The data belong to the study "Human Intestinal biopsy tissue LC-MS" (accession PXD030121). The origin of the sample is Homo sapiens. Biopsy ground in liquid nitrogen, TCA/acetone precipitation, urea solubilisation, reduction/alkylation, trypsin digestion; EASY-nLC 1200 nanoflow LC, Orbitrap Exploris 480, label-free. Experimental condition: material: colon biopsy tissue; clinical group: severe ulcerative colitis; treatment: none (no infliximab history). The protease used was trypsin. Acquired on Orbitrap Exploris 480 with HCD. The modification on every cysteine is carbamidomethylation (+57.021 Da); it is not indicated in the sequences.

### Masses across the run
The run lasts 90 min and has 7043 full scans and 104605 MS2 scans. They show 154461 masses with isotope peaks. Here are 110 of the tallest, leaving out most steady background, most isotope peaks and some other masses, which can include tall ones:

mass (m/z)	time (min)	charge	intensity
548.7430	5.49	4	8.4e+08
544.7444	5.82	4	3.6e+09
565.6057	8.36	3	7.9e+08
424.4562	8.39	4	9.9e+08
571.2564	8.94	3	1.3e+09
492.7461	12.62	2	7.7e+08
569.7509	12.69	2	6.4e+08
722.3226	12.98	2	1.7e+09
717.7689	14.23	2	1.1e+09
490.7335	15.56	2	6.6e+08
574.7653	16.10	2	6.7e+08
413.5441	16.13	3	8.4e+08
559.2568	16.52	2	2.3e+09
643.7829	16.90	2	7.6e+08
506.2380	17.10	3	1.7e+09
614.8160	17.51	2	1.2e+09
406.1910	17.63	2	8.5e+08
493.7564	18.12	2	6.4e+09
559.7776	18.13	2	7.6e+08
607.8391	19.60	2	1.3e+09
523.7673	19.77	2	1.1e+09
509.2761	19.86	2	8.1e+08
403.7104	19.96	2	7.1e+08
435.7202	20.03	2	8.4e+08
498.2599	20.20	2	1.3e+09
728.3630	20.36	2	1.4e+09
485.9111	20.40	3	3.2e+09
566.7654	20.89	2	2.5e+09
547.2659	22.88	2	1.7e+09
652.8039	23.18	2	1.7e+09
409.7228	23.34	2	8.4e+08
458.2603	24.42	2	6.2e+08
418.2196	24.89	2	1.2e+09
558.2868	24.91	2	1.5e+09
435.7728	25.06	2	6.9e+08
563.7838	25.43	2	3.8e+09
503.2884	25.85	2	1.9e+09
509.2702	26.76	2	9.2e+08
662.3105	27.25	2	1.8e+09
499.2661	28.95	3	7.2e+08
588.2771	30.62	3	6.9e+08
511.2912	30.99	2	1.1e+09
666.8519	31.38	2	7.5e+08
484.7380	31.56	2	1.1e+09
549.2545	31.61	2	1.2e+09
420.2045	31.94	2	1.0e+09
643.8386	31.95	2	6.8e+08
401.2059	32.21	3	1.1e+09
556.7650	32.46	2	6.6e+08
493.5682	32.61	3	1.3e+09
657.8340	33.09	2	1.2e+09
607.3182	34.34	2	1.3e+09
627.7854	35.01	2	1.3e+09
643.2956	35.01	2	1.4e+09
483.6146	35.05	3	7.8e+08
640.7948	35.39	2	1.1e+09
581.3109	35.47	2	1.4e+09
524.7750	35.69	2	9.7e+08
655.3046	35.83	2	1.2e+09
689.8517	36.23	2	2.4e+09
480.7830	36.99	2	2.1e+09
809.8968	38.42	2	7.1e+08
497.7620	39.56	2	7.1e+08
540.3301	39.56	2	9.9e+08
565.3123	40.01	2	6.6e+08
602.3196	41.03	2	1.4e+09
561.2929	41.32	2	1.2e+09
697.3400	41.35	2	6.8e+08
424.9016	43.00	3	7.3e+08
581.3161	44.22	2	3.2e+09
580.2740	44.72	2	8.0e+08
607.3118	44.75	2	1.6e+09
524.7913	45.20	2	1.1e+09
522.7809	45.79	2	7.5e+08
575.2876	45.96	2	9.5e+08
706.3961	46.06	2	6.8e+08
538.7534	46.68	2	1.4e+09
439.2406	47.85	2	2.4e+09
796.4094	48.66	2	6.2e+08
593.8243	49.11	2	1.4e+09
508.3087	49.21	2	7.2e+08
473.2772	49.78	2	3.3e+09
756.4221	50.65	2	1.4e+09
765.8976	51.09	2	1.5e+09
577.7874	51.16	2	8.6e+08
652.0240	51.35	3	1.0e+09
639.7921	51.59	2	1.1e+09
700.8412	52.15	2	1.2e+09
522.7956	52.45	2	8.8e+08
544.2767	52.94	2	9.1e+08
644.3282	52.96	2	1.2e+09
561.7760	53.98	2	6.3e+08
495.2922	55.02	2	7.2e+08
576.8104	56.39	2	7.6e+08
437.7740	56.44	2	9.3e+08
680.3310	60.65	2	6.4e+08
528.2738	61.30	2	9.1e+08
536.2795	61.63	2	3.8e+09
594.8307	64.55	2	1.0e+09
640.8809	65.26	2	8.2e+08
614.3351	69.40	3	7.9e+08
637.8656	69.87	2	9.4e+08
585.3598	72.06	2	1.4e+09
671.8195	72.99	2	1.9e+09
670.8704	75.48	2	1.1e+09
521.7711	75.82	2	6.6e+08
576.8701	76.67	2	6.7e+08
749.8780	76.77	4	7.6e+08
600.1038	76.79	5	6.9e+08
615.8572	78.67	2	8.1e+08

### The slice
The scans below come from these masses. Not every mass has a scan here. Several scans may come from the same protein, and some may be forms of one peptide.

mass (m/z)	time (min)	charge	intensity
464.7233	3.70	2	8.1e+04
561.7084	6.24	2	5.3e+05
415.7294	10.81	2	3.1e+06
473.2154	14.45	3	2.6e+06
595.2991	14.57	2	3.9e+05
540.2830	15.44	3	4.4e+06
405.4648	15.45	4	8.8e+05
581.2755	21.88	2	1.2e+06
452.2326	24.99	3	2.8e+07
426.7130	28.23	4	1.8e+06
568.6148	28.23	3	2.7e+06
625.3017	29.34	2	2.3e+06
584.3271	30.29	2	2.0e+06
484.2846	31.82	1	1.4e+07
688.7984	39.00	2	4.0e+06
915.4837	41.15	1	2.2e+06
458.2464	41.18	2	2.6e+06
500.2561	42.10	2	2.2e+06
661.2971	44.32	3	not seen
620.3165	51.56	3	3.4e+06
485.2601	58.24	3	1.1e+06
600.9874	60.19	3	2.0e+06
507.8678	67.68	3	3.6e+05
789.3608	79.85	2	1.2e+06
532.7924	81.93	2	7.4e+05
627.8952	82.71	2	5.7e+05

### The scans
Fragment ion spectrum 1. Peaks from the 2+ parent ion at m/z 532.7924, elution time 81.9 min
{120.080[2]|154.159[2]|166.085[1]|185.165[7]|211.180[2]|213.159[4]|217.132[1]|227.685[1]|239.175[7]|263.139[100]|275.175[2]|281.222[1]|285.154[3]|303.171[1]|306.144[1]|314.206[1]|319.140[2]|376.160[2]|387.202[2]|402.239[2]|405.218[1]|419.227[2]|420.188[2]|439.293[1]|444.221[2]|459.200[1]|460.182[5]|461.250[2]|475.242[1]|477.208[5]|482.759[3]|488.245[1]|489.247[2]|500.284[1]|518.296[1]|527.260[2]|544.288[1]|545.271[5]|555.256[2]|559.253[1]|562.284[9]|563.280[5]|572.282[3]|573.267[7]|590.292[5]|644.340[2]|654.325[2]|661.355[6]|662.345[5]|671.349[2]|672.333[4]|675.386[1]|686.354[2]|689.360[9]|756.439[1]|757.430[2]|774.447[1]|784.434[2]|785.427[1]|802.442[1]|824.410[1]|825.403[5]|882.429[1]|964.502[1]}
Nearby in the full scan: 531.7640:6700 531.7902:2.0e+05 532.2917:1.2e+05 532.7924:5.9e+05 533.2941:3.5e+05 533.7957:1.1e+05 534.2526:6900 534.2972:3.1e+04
Peak identities:
mz,ion
120.08,imm F
166.09,y1
185.17,a2
213.16,b2
263.14,y2
285.15,int. NGI
306.14,int. TGF
314.21,b3
319.14,int. GFN
376.16,int. GFNG
420.19,int. TGFN
500.28,b5-H2O
518.30,b5
671.35,b7-H2O
672.33,b7-NH3
689.36,b7
774.45,a8
784.43,b8-H2O
802.44,b8
Best candidate: IVTGFNGIPF [near certain]
Protein: Serine/threonine-protein phosphatase 4 regulatory subunit 2 (PPP4R2, Q9NY27)

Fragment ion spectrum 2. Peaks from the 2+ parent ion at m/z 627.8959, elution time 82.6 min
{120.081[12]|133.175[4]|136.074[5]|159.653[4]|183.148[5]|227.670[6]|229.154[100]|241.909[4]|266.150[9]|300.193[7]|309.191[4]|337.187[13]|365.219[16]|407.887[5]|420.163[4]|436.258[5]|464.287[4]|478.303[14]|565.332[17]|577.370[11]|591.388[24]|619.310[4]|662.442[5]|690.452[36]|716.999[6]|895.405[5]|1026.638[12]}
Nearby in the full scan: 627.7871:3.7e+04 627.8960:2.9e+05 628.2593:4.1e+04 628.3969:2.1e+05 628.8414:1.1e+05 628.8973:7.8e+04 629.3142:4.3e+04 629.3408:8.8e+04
Peak identities:
mz,ion
229.15,y2
266.15,int. PPA
300.19,y3
337.19,int. PPAA
365.22,b4
464.29,b5
478.30,int. PPAVI
565.33,y6
577.37,b6
591.39,int. PPAVII
690.45,b7
1026.64,b11
Best candidate: VPPAVIIPPAAPL [near certain]
Protein: Serine/threonine-protein kinase WNK1 (WNK1, Q9H4A3)

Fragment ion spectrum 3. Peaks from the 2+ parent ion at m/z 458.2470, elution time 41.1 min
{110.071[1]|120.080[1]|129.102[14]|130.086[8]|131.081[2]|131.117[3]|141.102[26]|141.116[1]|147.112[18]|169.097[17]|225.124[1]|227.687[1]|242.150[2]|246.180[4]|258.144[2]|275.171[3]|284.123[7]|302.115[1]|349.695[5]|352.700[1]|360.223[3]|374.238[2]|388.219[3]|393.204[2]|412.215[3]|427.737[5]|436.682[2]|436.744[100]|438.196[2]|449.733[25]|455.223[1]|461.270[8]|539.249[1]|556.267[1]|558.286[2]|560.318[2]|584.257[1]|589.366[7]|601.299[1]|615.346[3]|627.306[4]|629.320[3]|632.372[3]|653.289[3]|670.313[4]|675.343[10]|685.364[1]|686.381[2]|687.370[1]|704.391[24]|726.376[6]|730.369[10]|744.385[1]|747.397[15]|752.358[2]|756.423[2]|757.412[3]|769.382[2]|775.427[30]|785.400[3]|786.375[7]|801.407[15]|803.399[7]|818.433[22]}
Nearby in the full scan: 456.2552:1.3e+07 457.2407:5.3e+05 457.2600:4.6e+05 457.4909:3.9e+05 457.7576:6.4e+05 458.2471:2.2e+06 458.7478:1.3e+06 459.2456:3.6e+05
Peak identities:
mz,ion
129.10,y1-H2O
130.09,y1-NH3
147.11,y1
169.10,b2-NH3
246.18,y2
360.22,y3
438.20,b5-NH3
449.73,prec-NH3++
455.22,b5
461.27,y4
539.25,b6-NH3
556.27,b6
653.29,b7-NH3
670.31,b7
730.37,y7
752.36,b8-NH3
769.38,b8
Best candidate: KGPDGTNVK [near certain]
Protein: Calsyntenin-1 (CLSTN1, O94985)

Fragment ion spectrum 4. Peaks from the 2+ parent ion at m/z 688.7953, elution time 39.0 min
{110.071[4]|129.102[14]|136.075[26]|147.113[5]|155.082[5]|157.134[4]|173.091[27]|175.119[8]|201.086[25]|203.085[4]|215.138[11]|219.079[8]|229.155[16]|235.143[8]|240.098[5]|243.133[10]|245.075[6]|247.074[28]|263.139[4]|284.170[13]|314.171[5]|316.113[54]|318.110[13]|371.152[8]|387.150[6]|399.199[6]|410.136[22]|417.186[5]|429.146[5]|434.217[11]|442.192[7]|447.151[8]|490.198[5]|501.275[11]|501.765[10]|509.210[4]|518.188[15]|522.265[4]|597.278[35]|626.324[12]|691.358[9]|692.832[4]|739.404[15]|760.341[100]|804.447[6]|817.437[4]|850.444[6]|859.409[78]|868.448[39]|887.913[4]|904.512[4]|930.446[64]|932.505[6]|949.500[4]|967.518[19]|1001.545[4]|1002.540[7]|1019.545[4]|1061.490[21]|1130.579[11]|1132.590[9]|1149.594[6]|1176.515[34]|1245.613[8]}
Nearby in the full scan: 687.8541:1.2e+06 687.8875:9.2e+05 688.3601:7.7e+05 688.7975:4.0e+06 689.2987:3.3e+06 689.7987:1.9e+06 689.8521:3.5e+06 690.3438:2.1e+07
Peak identities:
mz,ion
136.08,imm Y
173.09,a2
175.12,y1
201.09,b2
203.09,int. MA
235.14,int. VY-CO
245.08,int. ED
263.14,int. VY
316.11,b3
318.11,int. DMA
417.19,y3-NH3
429.15,b4-H2O
434.22,y3
447.15,b4
490.20,a5
518.19,b5
597.28,y4
760.34,y5
859.41,y6
930.45,y7
1061.49,y8
1176.52,y9
Best candidate: AEDMAVYYCVR [very likely]
Protein: Probable non-functional immunoglobulin heavy variable 3-16 (IGHV3-16, A0A0C4DH30)
Probably mixed in: MDYVEINIDHK (2+), giving y1 147.11, b2 247.07, y2 284.17, y3 399.20, b3 410.14, y5 626.32, y6 739.40, y7 868.45, y8 967.52, y9 1130.58, y10 1245.61

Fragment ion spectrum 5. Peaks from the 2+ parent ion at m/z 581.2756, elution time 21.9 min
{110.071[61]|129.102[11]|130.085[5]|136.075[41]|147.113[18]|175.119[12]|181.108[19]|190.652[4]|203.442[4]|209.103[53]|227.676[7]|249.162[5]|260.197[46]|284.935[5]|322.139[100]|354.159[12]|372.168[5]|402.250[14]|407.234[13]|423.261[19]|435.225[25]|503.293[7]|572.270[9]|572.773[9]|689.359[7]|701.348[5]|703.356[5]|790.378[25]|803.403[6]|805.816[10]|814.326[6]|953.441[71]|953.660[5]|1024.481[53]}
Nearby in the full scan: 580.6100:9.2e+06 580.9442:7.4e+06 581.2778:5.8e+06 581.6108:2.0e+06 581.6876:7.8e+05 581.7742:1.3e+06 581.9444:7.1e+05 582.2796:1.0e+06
Peak identities:
mz,ion
110.07,imm H
136.08,imm Y
175.12,y1
181.11,a2
209.10,b2
322.14,int. AYS
354.16,b3-H2O
372.17,b3
402.25,y3
572.27,prec-H2O++
572.77,prec-NH3++
703.36,y5
790.38,y6
953.44,y7
1024.48,y8
Best candidate: HAYSWDINR [near certain]
Protein: Nuclear pore complex protein Nup133 (NUP133, Q8WUM0)

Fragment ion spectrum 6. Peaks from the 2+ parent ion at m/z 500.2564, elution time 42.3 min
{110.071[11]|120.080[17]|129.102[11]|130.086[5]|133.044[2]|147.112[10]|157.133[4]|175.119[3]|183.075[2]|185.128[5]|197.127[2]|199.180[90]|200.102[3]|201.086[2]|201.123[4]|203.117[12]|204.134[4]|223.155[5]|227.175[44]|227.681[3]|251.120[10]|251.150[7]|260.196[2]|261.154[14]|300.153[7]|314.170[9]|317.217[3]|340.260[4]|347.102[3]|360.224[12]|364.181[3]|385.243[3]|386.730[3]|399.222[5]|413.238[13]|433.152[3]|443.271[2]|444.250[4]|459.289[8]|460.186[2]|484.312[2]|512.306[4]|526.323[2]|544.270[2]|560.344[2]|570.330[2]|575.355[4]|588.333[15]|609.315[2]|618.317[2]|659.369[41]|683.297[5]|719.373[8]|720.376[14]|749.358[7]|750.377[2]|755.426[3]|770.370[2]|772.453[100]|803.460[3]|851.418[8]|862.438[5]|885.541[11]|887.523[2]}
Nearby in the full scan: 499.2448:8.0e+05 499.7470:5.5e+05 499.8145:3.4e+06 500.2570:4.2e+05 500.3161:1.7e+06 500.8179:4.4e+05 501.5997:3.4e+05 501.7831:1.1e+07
Peak identities:
mz,ion
110.07,imm H
129.10,y1-H2O
130.09,y1-NH3
147.11,y1
204.13,y2
223.16,a2
251.15,b2
317.22,y3
364.18,b3-H2O
618.32,y5
683.30,b5
749.36,y6
862.44,y7
Best candidate: HLMWDLGK [very likely]
Protein: Succinate dehydrogenase cytochrome b560 subunit, mitochondrial (SDHC, Q99643)
Probably mixed in: IIIAEVVNK (2+), giving b2 227.18, y2 261.15, b3 340.26, y3 360.22, y4 459.29, y5 588.33, y6 659.37, y7 772.45, y8 885.54

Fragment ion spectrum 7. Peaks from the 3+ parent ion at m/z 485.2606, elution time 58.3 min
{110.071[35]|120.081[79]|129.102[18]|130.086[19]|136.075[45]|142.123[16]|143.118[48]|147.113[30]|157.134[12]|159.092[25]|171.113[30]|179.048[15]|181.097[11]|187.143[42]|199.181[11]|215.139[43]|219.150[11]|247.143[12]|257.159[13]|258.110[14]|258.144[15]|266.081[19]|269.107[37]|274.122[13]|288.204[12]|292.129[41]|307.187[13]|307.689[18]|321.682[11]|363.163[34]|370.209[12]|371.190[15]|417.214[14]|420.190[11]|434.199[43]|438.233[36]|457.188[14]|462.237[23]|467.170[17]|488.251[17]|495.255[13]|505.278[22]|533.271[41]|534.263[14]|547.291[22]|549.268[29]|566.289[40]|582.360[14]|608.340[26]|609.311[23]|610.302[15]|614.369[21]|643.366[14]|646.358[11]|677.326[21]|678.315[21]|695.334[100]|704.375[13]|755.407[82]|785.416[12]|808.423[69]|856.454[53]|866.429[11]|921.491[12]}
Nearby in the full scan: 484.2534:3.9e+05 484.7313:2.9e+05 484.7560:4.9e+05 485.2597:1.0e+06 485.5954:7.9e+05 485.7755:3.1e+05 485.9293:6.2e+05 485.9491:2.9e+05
Peak identities:
mz,ion
129.10,y1-H2O
130.09,y1-NH3
136.08,imm Y
143.12,a2
147.11,y1
171.11,b2
257.16,y2-H2O
258.14,y2-NH3
292.13,int. AGY
363.16,int. AGYA
371.19,int. LEQ
420.19,int. QYQ
438.23,y3
462.24,b5
488.25,y8-NH3++
505.28,a6
533.27,b6
549.27,y4-NH3
566.29,y4
646.36,b7
677.33,y5-H2O
678.32,y5-NH3
695.33,y5
808.42,y6
921.49,y7
Best candidate: VAGYAALLEQYQK [near certain]
Protein: Alpha-soluble NSF attachment protein (NAPA, P54920)

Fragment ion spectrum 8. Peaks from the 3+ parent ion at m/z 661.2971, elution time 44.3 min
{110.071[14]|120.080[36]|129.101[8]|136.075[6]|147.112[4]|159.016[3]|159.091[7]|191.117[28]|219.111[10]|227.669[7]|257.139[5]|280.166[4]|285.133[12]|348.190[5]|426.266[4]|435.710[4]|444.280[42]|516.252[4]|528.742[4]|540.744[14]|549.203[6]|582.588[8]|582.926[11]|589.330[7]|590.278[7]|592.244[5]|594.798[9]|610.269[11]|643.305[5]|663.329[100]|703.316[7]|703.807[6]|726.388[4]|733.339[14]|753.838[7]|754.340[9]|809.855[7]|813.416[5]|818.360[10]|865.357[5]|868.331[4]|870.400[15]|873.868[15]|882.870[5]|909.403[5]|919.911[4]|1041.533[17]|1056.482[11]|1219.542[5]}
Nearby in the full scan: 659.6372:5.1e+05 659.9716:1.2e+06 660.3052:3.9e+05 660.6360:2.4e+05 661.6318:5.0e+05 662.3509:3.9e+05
Peak identities:
mz,ion
110.07,imm H
120.08,imm F
129.10,y1-H2O
136.08,imm Y
147.11,y1
159.09,imm W
191.12,a2
219.11,b2
348.19,y3
435.71,y8++
528.74,y9++
610.27,y10++
703.32,y11++
733.34,y7
753.84,y12++
754.34,y12++ isotope
809.86,y13-NH3++
818.36,y13++
870.40,y8
873.87,y14-NH3++
1056.48,y9
1219.54,y10
Best candidate: AFQETWYWHGDVNSNK [near certain]
Protein: Lysyl oxidase homolog 2 (LOXL2, Q9Y4K0)

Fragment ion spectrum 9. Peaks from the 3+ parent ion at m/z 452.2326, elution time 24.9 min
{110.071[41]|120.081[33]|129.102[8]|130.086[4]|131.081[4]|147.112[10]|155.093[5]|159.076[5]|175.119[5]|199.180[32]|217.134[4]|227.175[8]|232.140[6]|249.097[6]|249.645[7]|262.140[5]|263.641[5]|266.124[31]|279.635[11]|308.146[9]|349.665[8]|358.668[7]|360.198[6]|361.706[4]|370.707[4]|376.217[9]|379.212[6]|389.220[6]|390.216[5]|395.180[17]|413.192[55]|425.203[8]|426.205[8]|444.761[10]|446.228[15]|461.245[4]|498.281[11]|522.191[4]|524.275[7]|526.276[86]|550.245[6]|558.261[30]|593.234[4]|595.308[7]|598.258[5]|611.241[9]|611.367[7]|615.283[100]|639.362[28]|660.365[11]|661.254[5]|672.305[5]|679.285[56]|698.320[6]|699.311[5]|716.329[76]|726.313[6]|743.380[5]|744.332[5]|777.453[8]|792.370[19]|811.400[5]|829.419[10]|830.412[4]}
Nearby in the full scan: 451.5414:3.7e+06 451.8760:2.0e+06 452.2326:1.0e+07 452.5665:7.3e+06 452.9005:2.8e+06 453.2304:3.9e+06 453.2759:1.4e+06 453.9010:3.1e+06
Peak identities:
mz,ion
110.07,imm H
120.08,imm F
131.08,int. TG-CO
159.08,int. TG
175.12,y1
199.18,int. LL-CO
227.18,int. LL
232.14,y2
249.10,b2-NH3
263.64,b4++
266.12,b2
279.64,y5++
308.15,y6++
349.67,y7-H2O++
358.67,y7++
360.20,y3
361.71,b6-H2O++
370.71,b6++
389.22,int. QFL
390.22,b7-H2O++
395.18,b3-H2O
413.19,b3
446.23,prec-H2O+++
461.25,y4
498.28,a4
526.28,b4
558.26,y5
598.26,y6-NH3
611.37,a5
615.28,y6
639.36,b5
698.32,y7-H2O
699.31,y7-NH3
716.33,y7
811.40,y8-H2O
829.42,y8
Best candidate: HQFLLTGD[Dehydrated]TQGR [likely]; alternatively HQFLLTGDT[Dehydrated]QGR [long shot]
Protein: Alpha-1B-glycoprotein (A1BG, P04217)

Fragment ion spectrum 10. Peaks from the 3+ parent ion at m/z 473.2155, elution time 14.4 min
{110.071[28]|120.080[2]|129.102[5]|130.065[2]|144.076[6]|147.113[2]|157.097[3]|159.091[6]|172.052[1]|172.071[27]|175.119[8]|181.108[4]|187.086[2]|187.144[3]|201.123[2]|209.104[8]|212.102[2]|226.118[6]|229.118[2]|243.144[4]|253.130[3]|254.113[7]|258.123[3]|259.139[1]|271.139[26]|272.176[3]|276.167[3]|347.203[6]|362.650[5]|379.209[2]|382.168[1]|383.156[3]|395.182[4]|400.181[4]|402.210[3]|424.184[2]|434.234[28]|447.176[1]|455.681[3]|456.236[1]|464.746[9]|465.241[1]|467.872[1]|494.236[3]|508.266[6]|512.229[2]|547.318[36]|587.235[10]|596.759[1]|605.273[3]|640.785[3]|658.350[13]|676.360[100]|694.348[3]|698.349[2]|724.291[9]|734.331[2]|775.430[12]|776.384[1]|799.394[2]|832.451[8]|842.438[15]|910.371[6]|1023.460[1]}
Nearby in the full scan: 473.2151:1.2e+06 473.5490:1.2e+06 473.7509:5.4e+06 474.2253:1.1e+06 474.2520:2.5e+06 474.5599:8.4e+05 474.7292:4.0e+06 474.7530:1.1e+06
Peak identities:
mz,ion
110.07,imm H
159.09,imm W
175.12,y1
181.11,a2
209.10,b2
362.65,y5++
395.18,b3
447.18,y6-NH3++
455.68,y6++
508.27,b4
512.23,y7++
587.24,y4
596.76,y8-NH3++
605.27,y8++
640.79,y9++
694.35,b5
724.29,y5
910.37,y6
1023.46,y7
Best candidate: HAWIWHDCHR [near certain]
Protein: Lysyl oxidase homolog 2 (LOXL2, Q9Y4K0)
Probably mixed in: NGVELSATR (2+), giving b2 172.07, b3 271.14, y2 276.17, y3 347.20, b4 400.18, y4 434.23, y5 547.32, y6 676.36, y7 775.43, y8 832.45

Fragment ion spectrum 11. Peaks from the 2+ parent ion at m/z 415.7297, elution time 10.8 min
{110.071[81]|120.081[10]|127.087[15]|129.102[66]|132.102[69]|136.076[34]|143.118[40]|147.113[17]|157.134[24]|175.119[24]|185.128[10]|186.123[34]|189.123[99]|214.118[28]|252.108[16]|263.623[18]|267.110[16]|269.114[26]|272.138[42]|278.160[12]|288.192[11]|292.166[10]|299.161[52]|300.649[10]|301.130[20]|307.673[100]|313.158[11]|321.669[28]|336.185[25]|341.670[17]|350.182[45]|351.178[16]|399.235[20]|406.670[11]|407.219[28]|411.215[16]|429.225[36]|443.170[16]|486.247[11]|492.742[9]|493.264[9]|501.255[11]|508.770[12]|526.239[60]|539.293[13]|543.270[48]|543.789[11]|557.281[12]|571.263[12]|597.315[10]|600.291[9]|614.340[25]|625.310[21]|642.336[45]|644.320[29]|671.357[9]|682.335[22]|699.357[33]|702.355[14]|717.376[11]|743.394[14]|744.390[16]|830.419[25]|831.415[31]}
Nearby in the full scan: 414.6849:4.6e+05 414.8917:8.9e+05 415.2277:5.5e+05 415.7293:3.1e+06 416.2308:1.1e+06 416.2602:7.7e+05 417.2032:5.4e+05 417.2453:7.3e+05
Peak identities:
mz,ion
110.07,imm H
132.10,y1
136.08,imm Y
186.12,int. NV-CO
189.12,y2
214.12,int. NV
252.11,int. HN
263.62,b4-NH3++
272.14,b4++
288.19,y3
292.17,b2
301.13,int. YH
313.16,b5-NH3++
321.67,b5++
341.67,b6-NH3++
350.18,b6++
351.18,int. HNV
407.22,prec-NH3++
411.22,b3-H2O
429.23,b3
526.24,b4-NH3
539.29,y5
543.27,b4
614.34,a5
625.31,b5-NH3
642.34,b5
682.34,b6-NH3
699.36,b6
702.36,y6
Best candidate: KYHNVGL [near certain]
Protein: Heterogeneous nuclear ribonucleoprotein D0 (HNRNPD, Q14103)

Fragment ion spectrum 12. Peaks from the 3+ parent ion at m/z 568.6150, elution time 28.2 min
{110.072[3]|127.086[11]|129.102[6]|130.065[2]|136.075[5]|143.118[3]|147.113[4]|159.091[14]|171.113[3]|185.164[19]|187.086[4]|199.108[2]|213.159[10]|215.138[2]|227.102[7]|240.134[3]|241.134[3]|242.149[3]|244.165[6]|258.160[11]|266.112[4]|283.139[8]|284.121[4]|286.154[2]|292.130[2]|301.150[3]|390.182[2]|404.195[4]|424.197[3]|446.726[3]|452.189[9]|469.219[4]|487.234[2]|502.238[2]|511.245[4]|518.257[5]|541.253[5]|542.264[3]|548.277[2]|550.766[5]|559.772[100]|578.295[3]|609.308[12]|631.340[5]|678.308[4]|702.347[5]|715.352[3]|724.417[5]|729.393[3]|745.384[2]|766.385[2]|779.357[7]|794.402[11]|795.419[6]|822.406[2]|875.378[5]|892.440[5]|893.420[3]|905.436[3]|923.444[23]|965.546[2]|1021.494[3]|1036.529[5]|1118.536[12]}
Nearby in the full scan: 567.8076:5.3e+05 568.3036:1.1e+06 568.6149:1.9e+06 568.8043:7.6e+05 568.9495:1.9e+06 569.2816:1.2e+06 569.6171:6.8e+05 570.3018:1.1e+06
Peak identities:
mz,ion
110.07,imm H
129.10,y1-H2O
147.11,y1
159.09,imm W
199.11,int. PE-CO
215.14,int. IT
227.10,int. PE
244.17,y2
258.16,int. WV-CO
283.14,b2-H2O
284.12,b2-NH3
286.15,int. WV
301.15,b2
390.18,y6++
404.20,y3
446.73,y7++
469.22,b3-H2O
487.23,b3
502.24,y8-H2O++
511.25,y8++
541.25,y4
550.77,y9-H2O++
559.77,y9++
578.30,int. PEITH
609.31,y10++
678.31,y5
702.35,y11++
715.35,int. PEITHH
779.36,y6
892.44,y7
1021.49,y8
1118.54,y9
Best candidate: EK[Carbamyl]WVPEITHHCPK [very likely]; alternatively [Carbamyl]-EKWVPEITHHCPK [long shot]
Protein: Cell division control protein 42 homolog (CDC42, P60953)

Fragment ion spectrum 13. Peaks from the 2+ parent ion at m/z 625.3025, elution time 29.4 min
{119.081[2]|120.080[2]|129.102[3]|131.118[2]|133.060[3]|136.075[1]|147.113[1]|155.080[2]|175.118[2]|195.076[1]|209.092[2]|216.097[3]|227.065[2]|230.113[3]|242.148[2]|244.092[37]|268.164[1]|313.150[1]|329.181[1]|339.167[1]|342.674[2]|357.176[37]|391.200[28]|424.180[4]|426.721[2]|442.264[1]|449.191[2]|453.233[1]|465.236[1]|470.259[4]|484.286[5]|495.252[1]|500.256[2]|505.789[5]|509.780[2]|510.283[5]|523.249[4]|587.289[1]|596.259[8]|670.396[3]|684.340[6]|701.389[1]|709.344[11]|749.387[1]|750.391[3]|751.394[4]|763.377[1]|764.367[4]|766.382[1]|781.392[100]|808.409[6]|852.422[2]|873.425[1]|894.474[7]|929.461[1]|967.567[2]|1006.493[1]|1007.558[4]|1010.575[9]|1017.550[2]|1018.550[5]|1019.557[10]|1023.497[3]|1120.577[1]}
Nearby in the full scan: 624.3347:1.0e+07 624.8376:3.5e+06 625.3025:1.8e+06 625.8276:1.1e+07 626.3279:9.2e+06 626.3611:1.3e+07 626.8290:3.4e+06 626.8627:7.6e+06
Peak identities:
mz,ion
120.08,imm F
175.12,y1
209.09,b2-H2O
424.18,b4-H2O
449.19,y3
523.25,b5-H2O
596.26,y4
709.34,y5
808.41,y6
1023.50,y8
Best candidate: EPSQVIFCNR [very likely]
Protein: von Hippel-Lindau disease tumor suppressor (VHL, P40337)
Probably mixed in: DQLLPPSPNNR (2+), giving b2 244.09, b3 357.18, b4 470.26, y4 500.26, y5 587.29, y6 684.34, b7 751.39, y7 781.39, y8 894.47, y9 1007.56

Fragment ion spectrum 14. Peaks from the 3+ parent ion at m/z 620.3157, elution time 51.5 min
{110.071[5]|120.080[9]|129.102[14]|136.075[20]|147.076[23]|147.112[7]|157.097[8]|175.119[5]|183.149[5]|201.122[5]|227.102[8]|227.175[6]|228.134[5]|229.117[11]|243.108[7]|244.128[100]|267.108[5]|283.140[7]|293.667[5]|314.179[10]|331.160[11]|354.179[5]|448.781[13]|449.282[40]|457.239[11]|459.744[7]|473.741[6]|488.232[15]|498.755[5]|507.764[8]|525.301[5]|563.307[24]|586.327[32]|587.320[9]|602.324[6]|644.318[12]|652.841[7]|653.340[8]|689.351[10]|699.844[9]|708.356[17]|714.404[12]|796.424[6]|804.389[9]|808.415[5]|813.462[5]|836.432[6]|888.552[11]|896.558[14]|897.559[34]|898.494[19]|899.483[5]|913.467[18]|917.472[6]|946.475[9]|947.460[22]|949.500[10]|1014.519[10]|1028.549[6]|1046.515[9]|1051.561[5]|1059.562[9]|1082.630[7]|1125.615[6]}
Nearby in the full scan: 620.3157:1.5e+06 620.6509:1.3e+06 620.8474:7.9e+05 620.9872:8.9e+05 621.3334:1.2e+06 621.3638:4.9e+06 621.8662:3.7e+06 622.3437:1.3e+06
Peak identities:
mz,ion
110.07,imm H
120.08,imm F
147.08,y1
227.10,y2-NH3
244.13,y2
331.16,y3
473.74,b8++
699.84,b12-NH3++
708.36,b12++
808.42,b14++
913.47,y8
946.48,b8
1059.56,b9
Best candidate: KFEHFSGLLNNQLSPQ [near certain]
Protein: Lysyl oxidase homolog 2 (LOXL2, Q9Y4K0)

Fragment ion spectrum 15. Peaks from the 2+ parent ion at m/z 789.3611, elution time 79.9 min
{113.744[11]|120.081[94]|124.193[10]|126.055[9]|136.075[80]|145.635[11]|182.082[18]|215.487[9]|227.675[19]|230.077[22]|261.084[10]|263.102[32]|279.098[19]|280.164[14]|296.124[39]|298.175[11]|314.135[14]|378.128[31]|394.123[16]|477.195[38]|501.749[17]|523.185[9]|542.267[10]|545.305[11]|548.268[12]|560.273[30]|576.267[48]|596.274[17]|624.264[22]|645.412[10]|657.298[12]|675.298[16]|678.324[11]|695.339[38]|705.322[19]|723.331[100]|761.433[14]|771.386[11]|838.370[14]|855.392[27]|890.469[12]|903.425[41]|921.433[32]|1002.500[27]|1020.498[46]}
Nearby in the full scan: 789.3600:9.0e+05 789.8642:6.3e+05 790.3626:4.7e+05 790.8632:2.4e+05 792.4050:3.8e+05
Peak identities:
mz,ion
120.08,imm F
136.08,imm Y
182.08,y1
230.08,int. DN
263.10,int. FD
279.10,y2-NH3
280.16,int. VPT-H2O
296.12,y2
298.18,int. VPT
314.14,int. PSE
394.12,y3-NH3
477.20,int. PSEY
560.27,int. PTVFD
576.27,int. PSEYV
596.27,a5
624.26,b5
657.30,y5
695.34,a6
705.32,b6-H2O
723.33,b6
838.37,y7-NH3
855.39,y7
903.43,b8-H2O
921.43,b8
1002.50,b9-H2O
1020.50,b9
Best candidate: FPSEYVPTVFDNY [near certain]
Protein: Cell division control protein 42 homolog (CDC42, P60953)

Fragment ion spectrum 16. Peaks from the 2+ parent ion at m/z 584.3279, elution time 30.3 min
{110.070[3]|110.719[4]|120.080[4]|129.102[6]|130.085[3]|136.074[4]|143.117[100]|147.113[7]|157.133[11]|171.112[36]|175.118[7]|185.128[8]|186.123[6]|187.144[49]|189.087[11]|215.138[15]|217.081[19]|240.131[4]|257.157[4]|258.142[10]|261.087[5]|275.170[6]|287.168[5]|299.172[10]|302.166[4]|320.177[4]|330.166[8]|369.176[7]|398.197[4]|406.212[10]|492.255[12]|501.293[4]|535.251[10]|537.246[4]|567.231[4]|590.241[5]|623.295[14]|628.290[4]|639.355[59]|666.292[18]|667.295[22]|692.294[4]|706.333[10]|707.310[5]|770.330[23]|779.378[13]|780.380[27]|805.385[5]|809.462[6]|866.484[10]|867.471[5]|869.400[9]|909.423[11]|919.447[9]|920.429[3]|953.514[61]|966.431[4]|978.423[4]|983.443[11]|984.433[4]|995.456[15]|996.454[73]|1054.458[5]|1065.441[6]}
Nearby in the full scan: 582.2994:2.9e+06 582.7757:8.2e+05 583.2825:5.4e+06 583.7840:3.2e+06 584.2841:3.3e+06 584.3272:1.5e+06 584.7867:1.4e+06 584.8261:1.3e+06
Peak identities:
mz,ion
175.12,y1
187.14,a2
215.14,b2
302.17,b3
320.18,y6++
398.20,b5-H2O
639.36,y6
809.46,y8
866.48,y9
953.51,y10
Best candidate: TLSGGIPVNGPR [very likely]
Protein: Guanylate-binding protein 2 (GBP2, P32456)
Probably mixed in: AVSEIMEMQK (2+), giving y1 147.11, b2 171.11, b3 258.14, y2 275.17, y3 406.21, y4 535.25, y5 666.29, y6 779.38, y8 995.46

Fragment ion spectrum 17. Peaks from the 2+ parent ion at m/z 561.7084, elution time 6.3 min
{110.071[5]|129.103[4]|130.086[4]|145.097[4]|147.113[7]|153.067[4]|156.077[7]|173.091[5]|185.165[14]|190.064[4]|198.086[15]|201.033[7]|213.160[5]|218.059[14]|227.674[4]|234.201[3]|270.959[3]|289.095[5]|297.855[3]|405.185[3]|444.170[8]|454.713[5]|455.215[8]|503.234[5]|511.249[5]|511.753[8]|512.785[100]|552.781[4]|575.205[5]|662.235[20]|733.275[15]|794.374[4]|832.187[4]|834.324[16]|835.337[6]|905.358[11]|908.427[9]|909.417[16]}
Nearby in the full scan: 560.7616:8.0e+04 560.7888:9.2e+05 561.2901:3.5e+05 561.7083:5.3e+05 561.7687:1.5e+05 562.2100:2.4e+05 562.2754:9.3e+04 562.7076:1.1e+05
Peak identities:
mz,ion
110.07,imm H
156.08,y1
190.06,a2
218.06,b2
289.10,b3
444.17,y3
575.21,y4
662.24,y5
733.28,y6
834.32,y7
905.36,y8
Best candidate: GCATASMCQH [near certain]
Protein: Urokinase plasminogen activator surface receptor (PLAUR, Q03405)

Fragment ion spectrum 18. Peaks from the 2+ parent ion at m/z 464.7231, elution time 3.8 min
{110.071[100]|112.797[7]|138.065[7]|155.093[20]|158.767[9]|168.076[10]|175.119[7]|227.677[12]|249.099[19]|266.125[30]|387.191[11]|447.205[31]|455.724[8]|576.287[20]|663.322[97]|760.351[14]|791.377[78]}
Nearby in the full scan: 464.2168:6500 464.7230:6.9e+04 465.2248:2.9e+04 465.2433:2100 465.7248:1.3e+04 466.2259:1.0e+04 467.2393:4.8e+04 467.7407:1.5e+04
Peak identities:
mz,ion
110.07,imm H
175.12,y1
249.10,b2-NH3
266.13,b2
387.19,y6-H2O++
455.72,prec-H2O++
576.29,y4
663.32,y5
791.38,y6
Best candidate: HQSLQCR [near certain]
Protein: Urokinase plasminogen activator surface receptor (PLAUR, Q03405)

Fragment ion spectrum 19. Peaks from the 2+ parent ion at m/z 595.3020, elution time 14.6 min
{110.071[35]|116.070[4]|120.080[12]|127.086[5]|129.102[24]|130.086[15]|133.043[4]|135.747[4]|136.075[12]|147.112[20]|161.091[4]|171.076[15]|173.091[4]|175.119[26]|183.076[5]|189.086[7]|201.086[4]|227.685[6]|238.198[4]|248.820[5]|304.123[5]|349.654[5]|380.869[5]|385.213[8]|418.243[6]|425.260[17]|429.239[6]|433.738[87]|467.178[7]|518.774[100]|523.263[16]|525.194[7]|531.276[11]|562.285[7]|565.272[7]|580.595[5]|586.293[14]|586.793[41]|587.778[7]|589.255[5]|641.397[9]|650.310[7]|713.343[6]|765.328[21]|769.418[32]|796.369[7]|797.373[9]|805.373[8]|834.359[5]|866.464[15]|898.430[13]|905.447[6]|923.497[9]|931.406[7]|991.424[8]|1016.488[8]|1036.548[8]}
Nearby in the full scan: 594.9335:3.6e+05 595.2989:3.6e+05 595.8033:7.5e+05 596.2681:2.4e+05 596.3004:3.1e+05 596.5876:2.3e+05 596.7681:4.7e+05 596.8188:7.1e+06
Peak identities: none
Best candidate: unidentified

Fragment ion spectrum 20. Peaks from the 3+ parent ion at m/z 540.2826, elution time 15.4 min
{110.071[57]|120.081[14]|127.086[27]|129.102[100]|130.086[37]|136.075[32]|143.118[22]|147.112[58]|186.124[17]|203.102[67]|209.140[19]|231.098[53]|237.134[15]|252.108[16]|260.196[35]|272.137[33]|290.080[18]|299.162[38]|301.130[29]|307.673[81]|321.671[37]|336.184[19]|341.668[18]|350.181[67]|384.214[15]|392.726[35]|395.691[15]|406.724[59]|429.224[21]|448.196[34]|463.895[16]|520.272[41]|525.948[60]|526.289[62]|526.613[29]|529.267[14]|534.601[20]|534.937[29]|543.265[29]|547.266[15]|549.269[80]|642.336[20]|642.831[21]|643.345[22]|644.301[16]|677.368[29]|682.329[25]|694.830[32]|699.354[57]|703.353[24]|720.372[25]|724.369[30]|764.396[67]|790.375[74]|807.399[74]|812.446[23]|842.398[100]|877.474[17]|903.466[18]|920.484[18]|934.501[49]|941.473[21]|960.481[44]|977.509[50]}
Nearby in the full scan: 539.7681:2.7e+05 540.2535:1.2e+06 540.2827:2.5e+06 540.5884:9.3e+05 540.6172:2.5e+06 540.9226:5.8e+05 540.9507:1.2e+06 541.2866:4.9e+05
Compared with scan 11, the neutral mass is about 788.38 Da heavier. Recurring here: that scan's b3, b4, b4++, b5, b5++, b6 and b6++. Shifted by that mass: that scan's y1 to 920.48 (y7 here), y2 to 977.51 (y8 here).
Peak identities:
mz,ion
110.07,imm H
129.10,y1-H2O
130.09,y1-NH3
136.08,imm Y
147.11,y1
252.11,int. HN
260.20,y2
272.14,b4++
290.08,int. CE
301.13,int. YH
321.67,b5++
341.67,b6-NH3++
350.18,b6++
395.69,y6-NH3++
406.72,b7++
429.22,b3
534.60,prec-NH3+++
534.94,prec-NH3+++ isotope
543.27,b4
549.27,y4
642.34,b5
682.33,b6-NH3
699.35,b6
720.37,y5
790.38,y6-NH3
807.40,y6
812.45,b7
903.47,y7-NH3
920.48,y7
960.48,y8-NH3
977.51,y8
Best candidate: KYHNVGLSK[Carbamyl]CEIK [very likely]
Protein: Heterogeneous nuclear ribonucleoprotein D0 (HNRNPD, Q14103)

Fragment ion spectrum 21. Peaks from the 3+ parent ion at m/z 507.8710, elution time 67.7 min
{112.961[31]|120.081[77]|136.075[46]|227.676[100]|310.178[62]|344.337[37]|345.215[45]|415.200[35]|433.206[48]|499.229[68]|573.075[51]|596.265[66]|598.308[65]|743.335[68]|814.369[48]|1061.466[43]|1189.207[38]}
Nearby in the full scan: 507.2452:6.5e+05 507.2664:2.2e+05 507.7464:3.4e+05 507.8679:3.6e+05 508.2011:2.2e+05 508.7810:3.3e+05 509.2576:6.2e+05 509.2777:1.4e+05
Peak identities: none
Best candidate: unidentified

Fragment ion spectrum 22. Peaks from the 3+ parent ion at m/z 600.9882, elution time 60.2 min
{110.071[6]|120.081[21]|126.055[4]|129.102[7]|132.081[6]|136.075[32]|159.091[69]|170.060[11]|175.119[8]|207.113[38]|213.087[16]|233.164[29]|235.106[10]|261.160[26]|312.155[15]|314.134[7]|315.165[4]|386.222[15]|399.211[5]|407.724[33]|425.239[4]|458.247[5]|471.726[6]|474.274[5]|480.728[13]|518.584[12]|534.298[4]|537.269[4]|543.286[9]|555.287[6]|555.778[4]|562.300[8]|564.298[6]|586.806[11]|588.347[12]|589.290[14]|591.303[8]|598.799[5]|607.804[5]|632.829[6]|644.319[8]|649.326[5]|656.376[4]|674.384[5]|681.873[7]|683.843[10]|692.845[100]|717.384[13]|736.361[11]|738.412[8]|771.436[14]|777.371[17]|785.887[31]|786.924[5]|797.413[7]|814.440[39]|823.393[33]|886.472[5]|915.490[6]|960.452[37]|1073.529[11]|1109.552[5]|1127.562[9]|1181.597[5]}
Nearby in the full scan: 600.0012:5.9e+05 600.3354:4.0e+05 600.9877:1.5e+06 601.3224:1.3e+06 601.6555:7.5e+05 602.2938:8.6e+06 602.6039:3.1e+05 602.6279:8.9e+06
Peak identities:
mz,ion
120.08,imm F
175.12,y1
213.09,int. PD
233.16,a2
261.16,b2
314.13,int. PDT
315.17,int. GGLS
399.21,y6-NH3++
407.72,y6++
458.25,y7++
474.27,b5
555.29,y9-H2O++
555.78,y9-NH3++
564.30,y9++
588.35,y4
598.80,y10-H2O++
607.80,y10++
656.38,b7-H2O
674.38,b7
683.84,y12-H2O++
692.85,y12++
717.38,y5
771.44,b8
797.41,y6-NH3
814.44,y6
886.47,b9
915.49,y7
1109.55,y9-H2O
1127.56,y9
Best candidate: IFVGGLSPDTPEEK[Carbamyl]IR [very likely]
Protein: Heterogeneous nuclear ribonucleoprotein D0 (HNRNPD, Q14103)

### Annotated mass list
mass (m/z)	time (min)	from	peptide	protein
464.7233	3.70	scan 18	HQSLQCR	PLAUR
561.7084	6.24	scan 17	GCATASMCQH	PLAUR
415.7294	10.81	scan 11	KYHNVGL	HNRNPD
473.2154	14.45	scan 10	HAWIWHDCHR	LOXL2
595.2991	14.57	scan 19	no label	-
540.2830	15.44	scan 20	KYHNVGLSK[Carbamyl]CEIK	HNRNPD
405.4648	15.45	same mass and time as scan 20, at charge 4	KYHNVGLSK[Carbamyl]CEIK	HNRNPD
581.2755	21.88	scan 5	HAYSWDINR	NUP133
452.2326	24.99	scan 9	HQFLLTGD[Dehydrated]TQGR (site uncertain)	A1BG
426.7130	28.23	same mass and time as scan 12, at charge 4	EK[Carbamyl]WVPEITHHCPK (site uncertain)	CDC42
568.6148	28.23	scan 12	EK[Carbamyl]WVPEITHHCPK (site uncertain)	CDC42
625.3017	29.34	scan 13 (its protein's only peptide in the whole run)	EPSQVIFCNR	VHL (rests on one peptide)
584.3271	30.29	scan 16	TLSGGIPVNGPR	GBP2
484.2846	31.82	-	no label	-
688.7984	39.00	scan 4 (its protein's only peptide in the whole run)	AEDMAVYYCVR	IGHV3-16 (rests on one peptide)
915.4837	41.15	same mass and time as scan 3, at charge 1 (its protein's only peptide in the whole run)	KGPDGTNVK	CLSTN1 (rests on one peptide)
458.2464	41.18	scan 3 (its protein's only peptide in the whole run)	KGPDGTNVK	CLSTN1 (rests on one peptide)
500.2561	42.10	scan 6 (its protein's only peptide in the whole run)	HLMWDLGK	SDHC (rests on one peptide)
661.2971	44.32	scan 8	AFQETWYWHGDVNSNK	LOXL2
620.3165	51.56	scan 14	KFEHFSGLLNNQLSPQ	LOXL2
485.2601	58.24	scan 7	VAGYAALLEQYQK	NAPA
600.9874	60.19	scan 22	IFVGGLSPDTPEEK[Carbamyl]IR	HNRNPD
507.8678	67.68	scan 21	no label	-
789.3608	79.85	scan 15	FPSEYVPTVFDNY	CDC42
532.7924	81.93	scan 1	IVTGFNGIPF	PPP4R2
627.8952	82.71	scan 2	VPPAVIIPPAAPL	WNK1

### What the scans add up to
- Scans 8, 10 and 14: 3 peptides of Lysyl oxidase homolog 2 (LOXL2, Q9Y4K0). These scans cover residues 488-503, 618-627 and 759-774 of its 774 residues.
- Scans 11, 20 and 22: 3 peptides of Heterogeneous nuclear ribonucleoprotein D0 (HNRNPD, Q14103). These scans cover residues 184-199 and 243-255 of its 355 residues.
- Scans 12 and 15: 2 peptides of Cell division control protein 42 homolog (CDC42, P60953). These scans cover residues 28-40 and 95-107 of its 191 residues.
- Scans 17 and 18: 2 peptides of Urokinase plasminogen activator surface receptor (PLAUR, Q03405). These scans cover residues 132-138 and 262-271 of its 335 residues.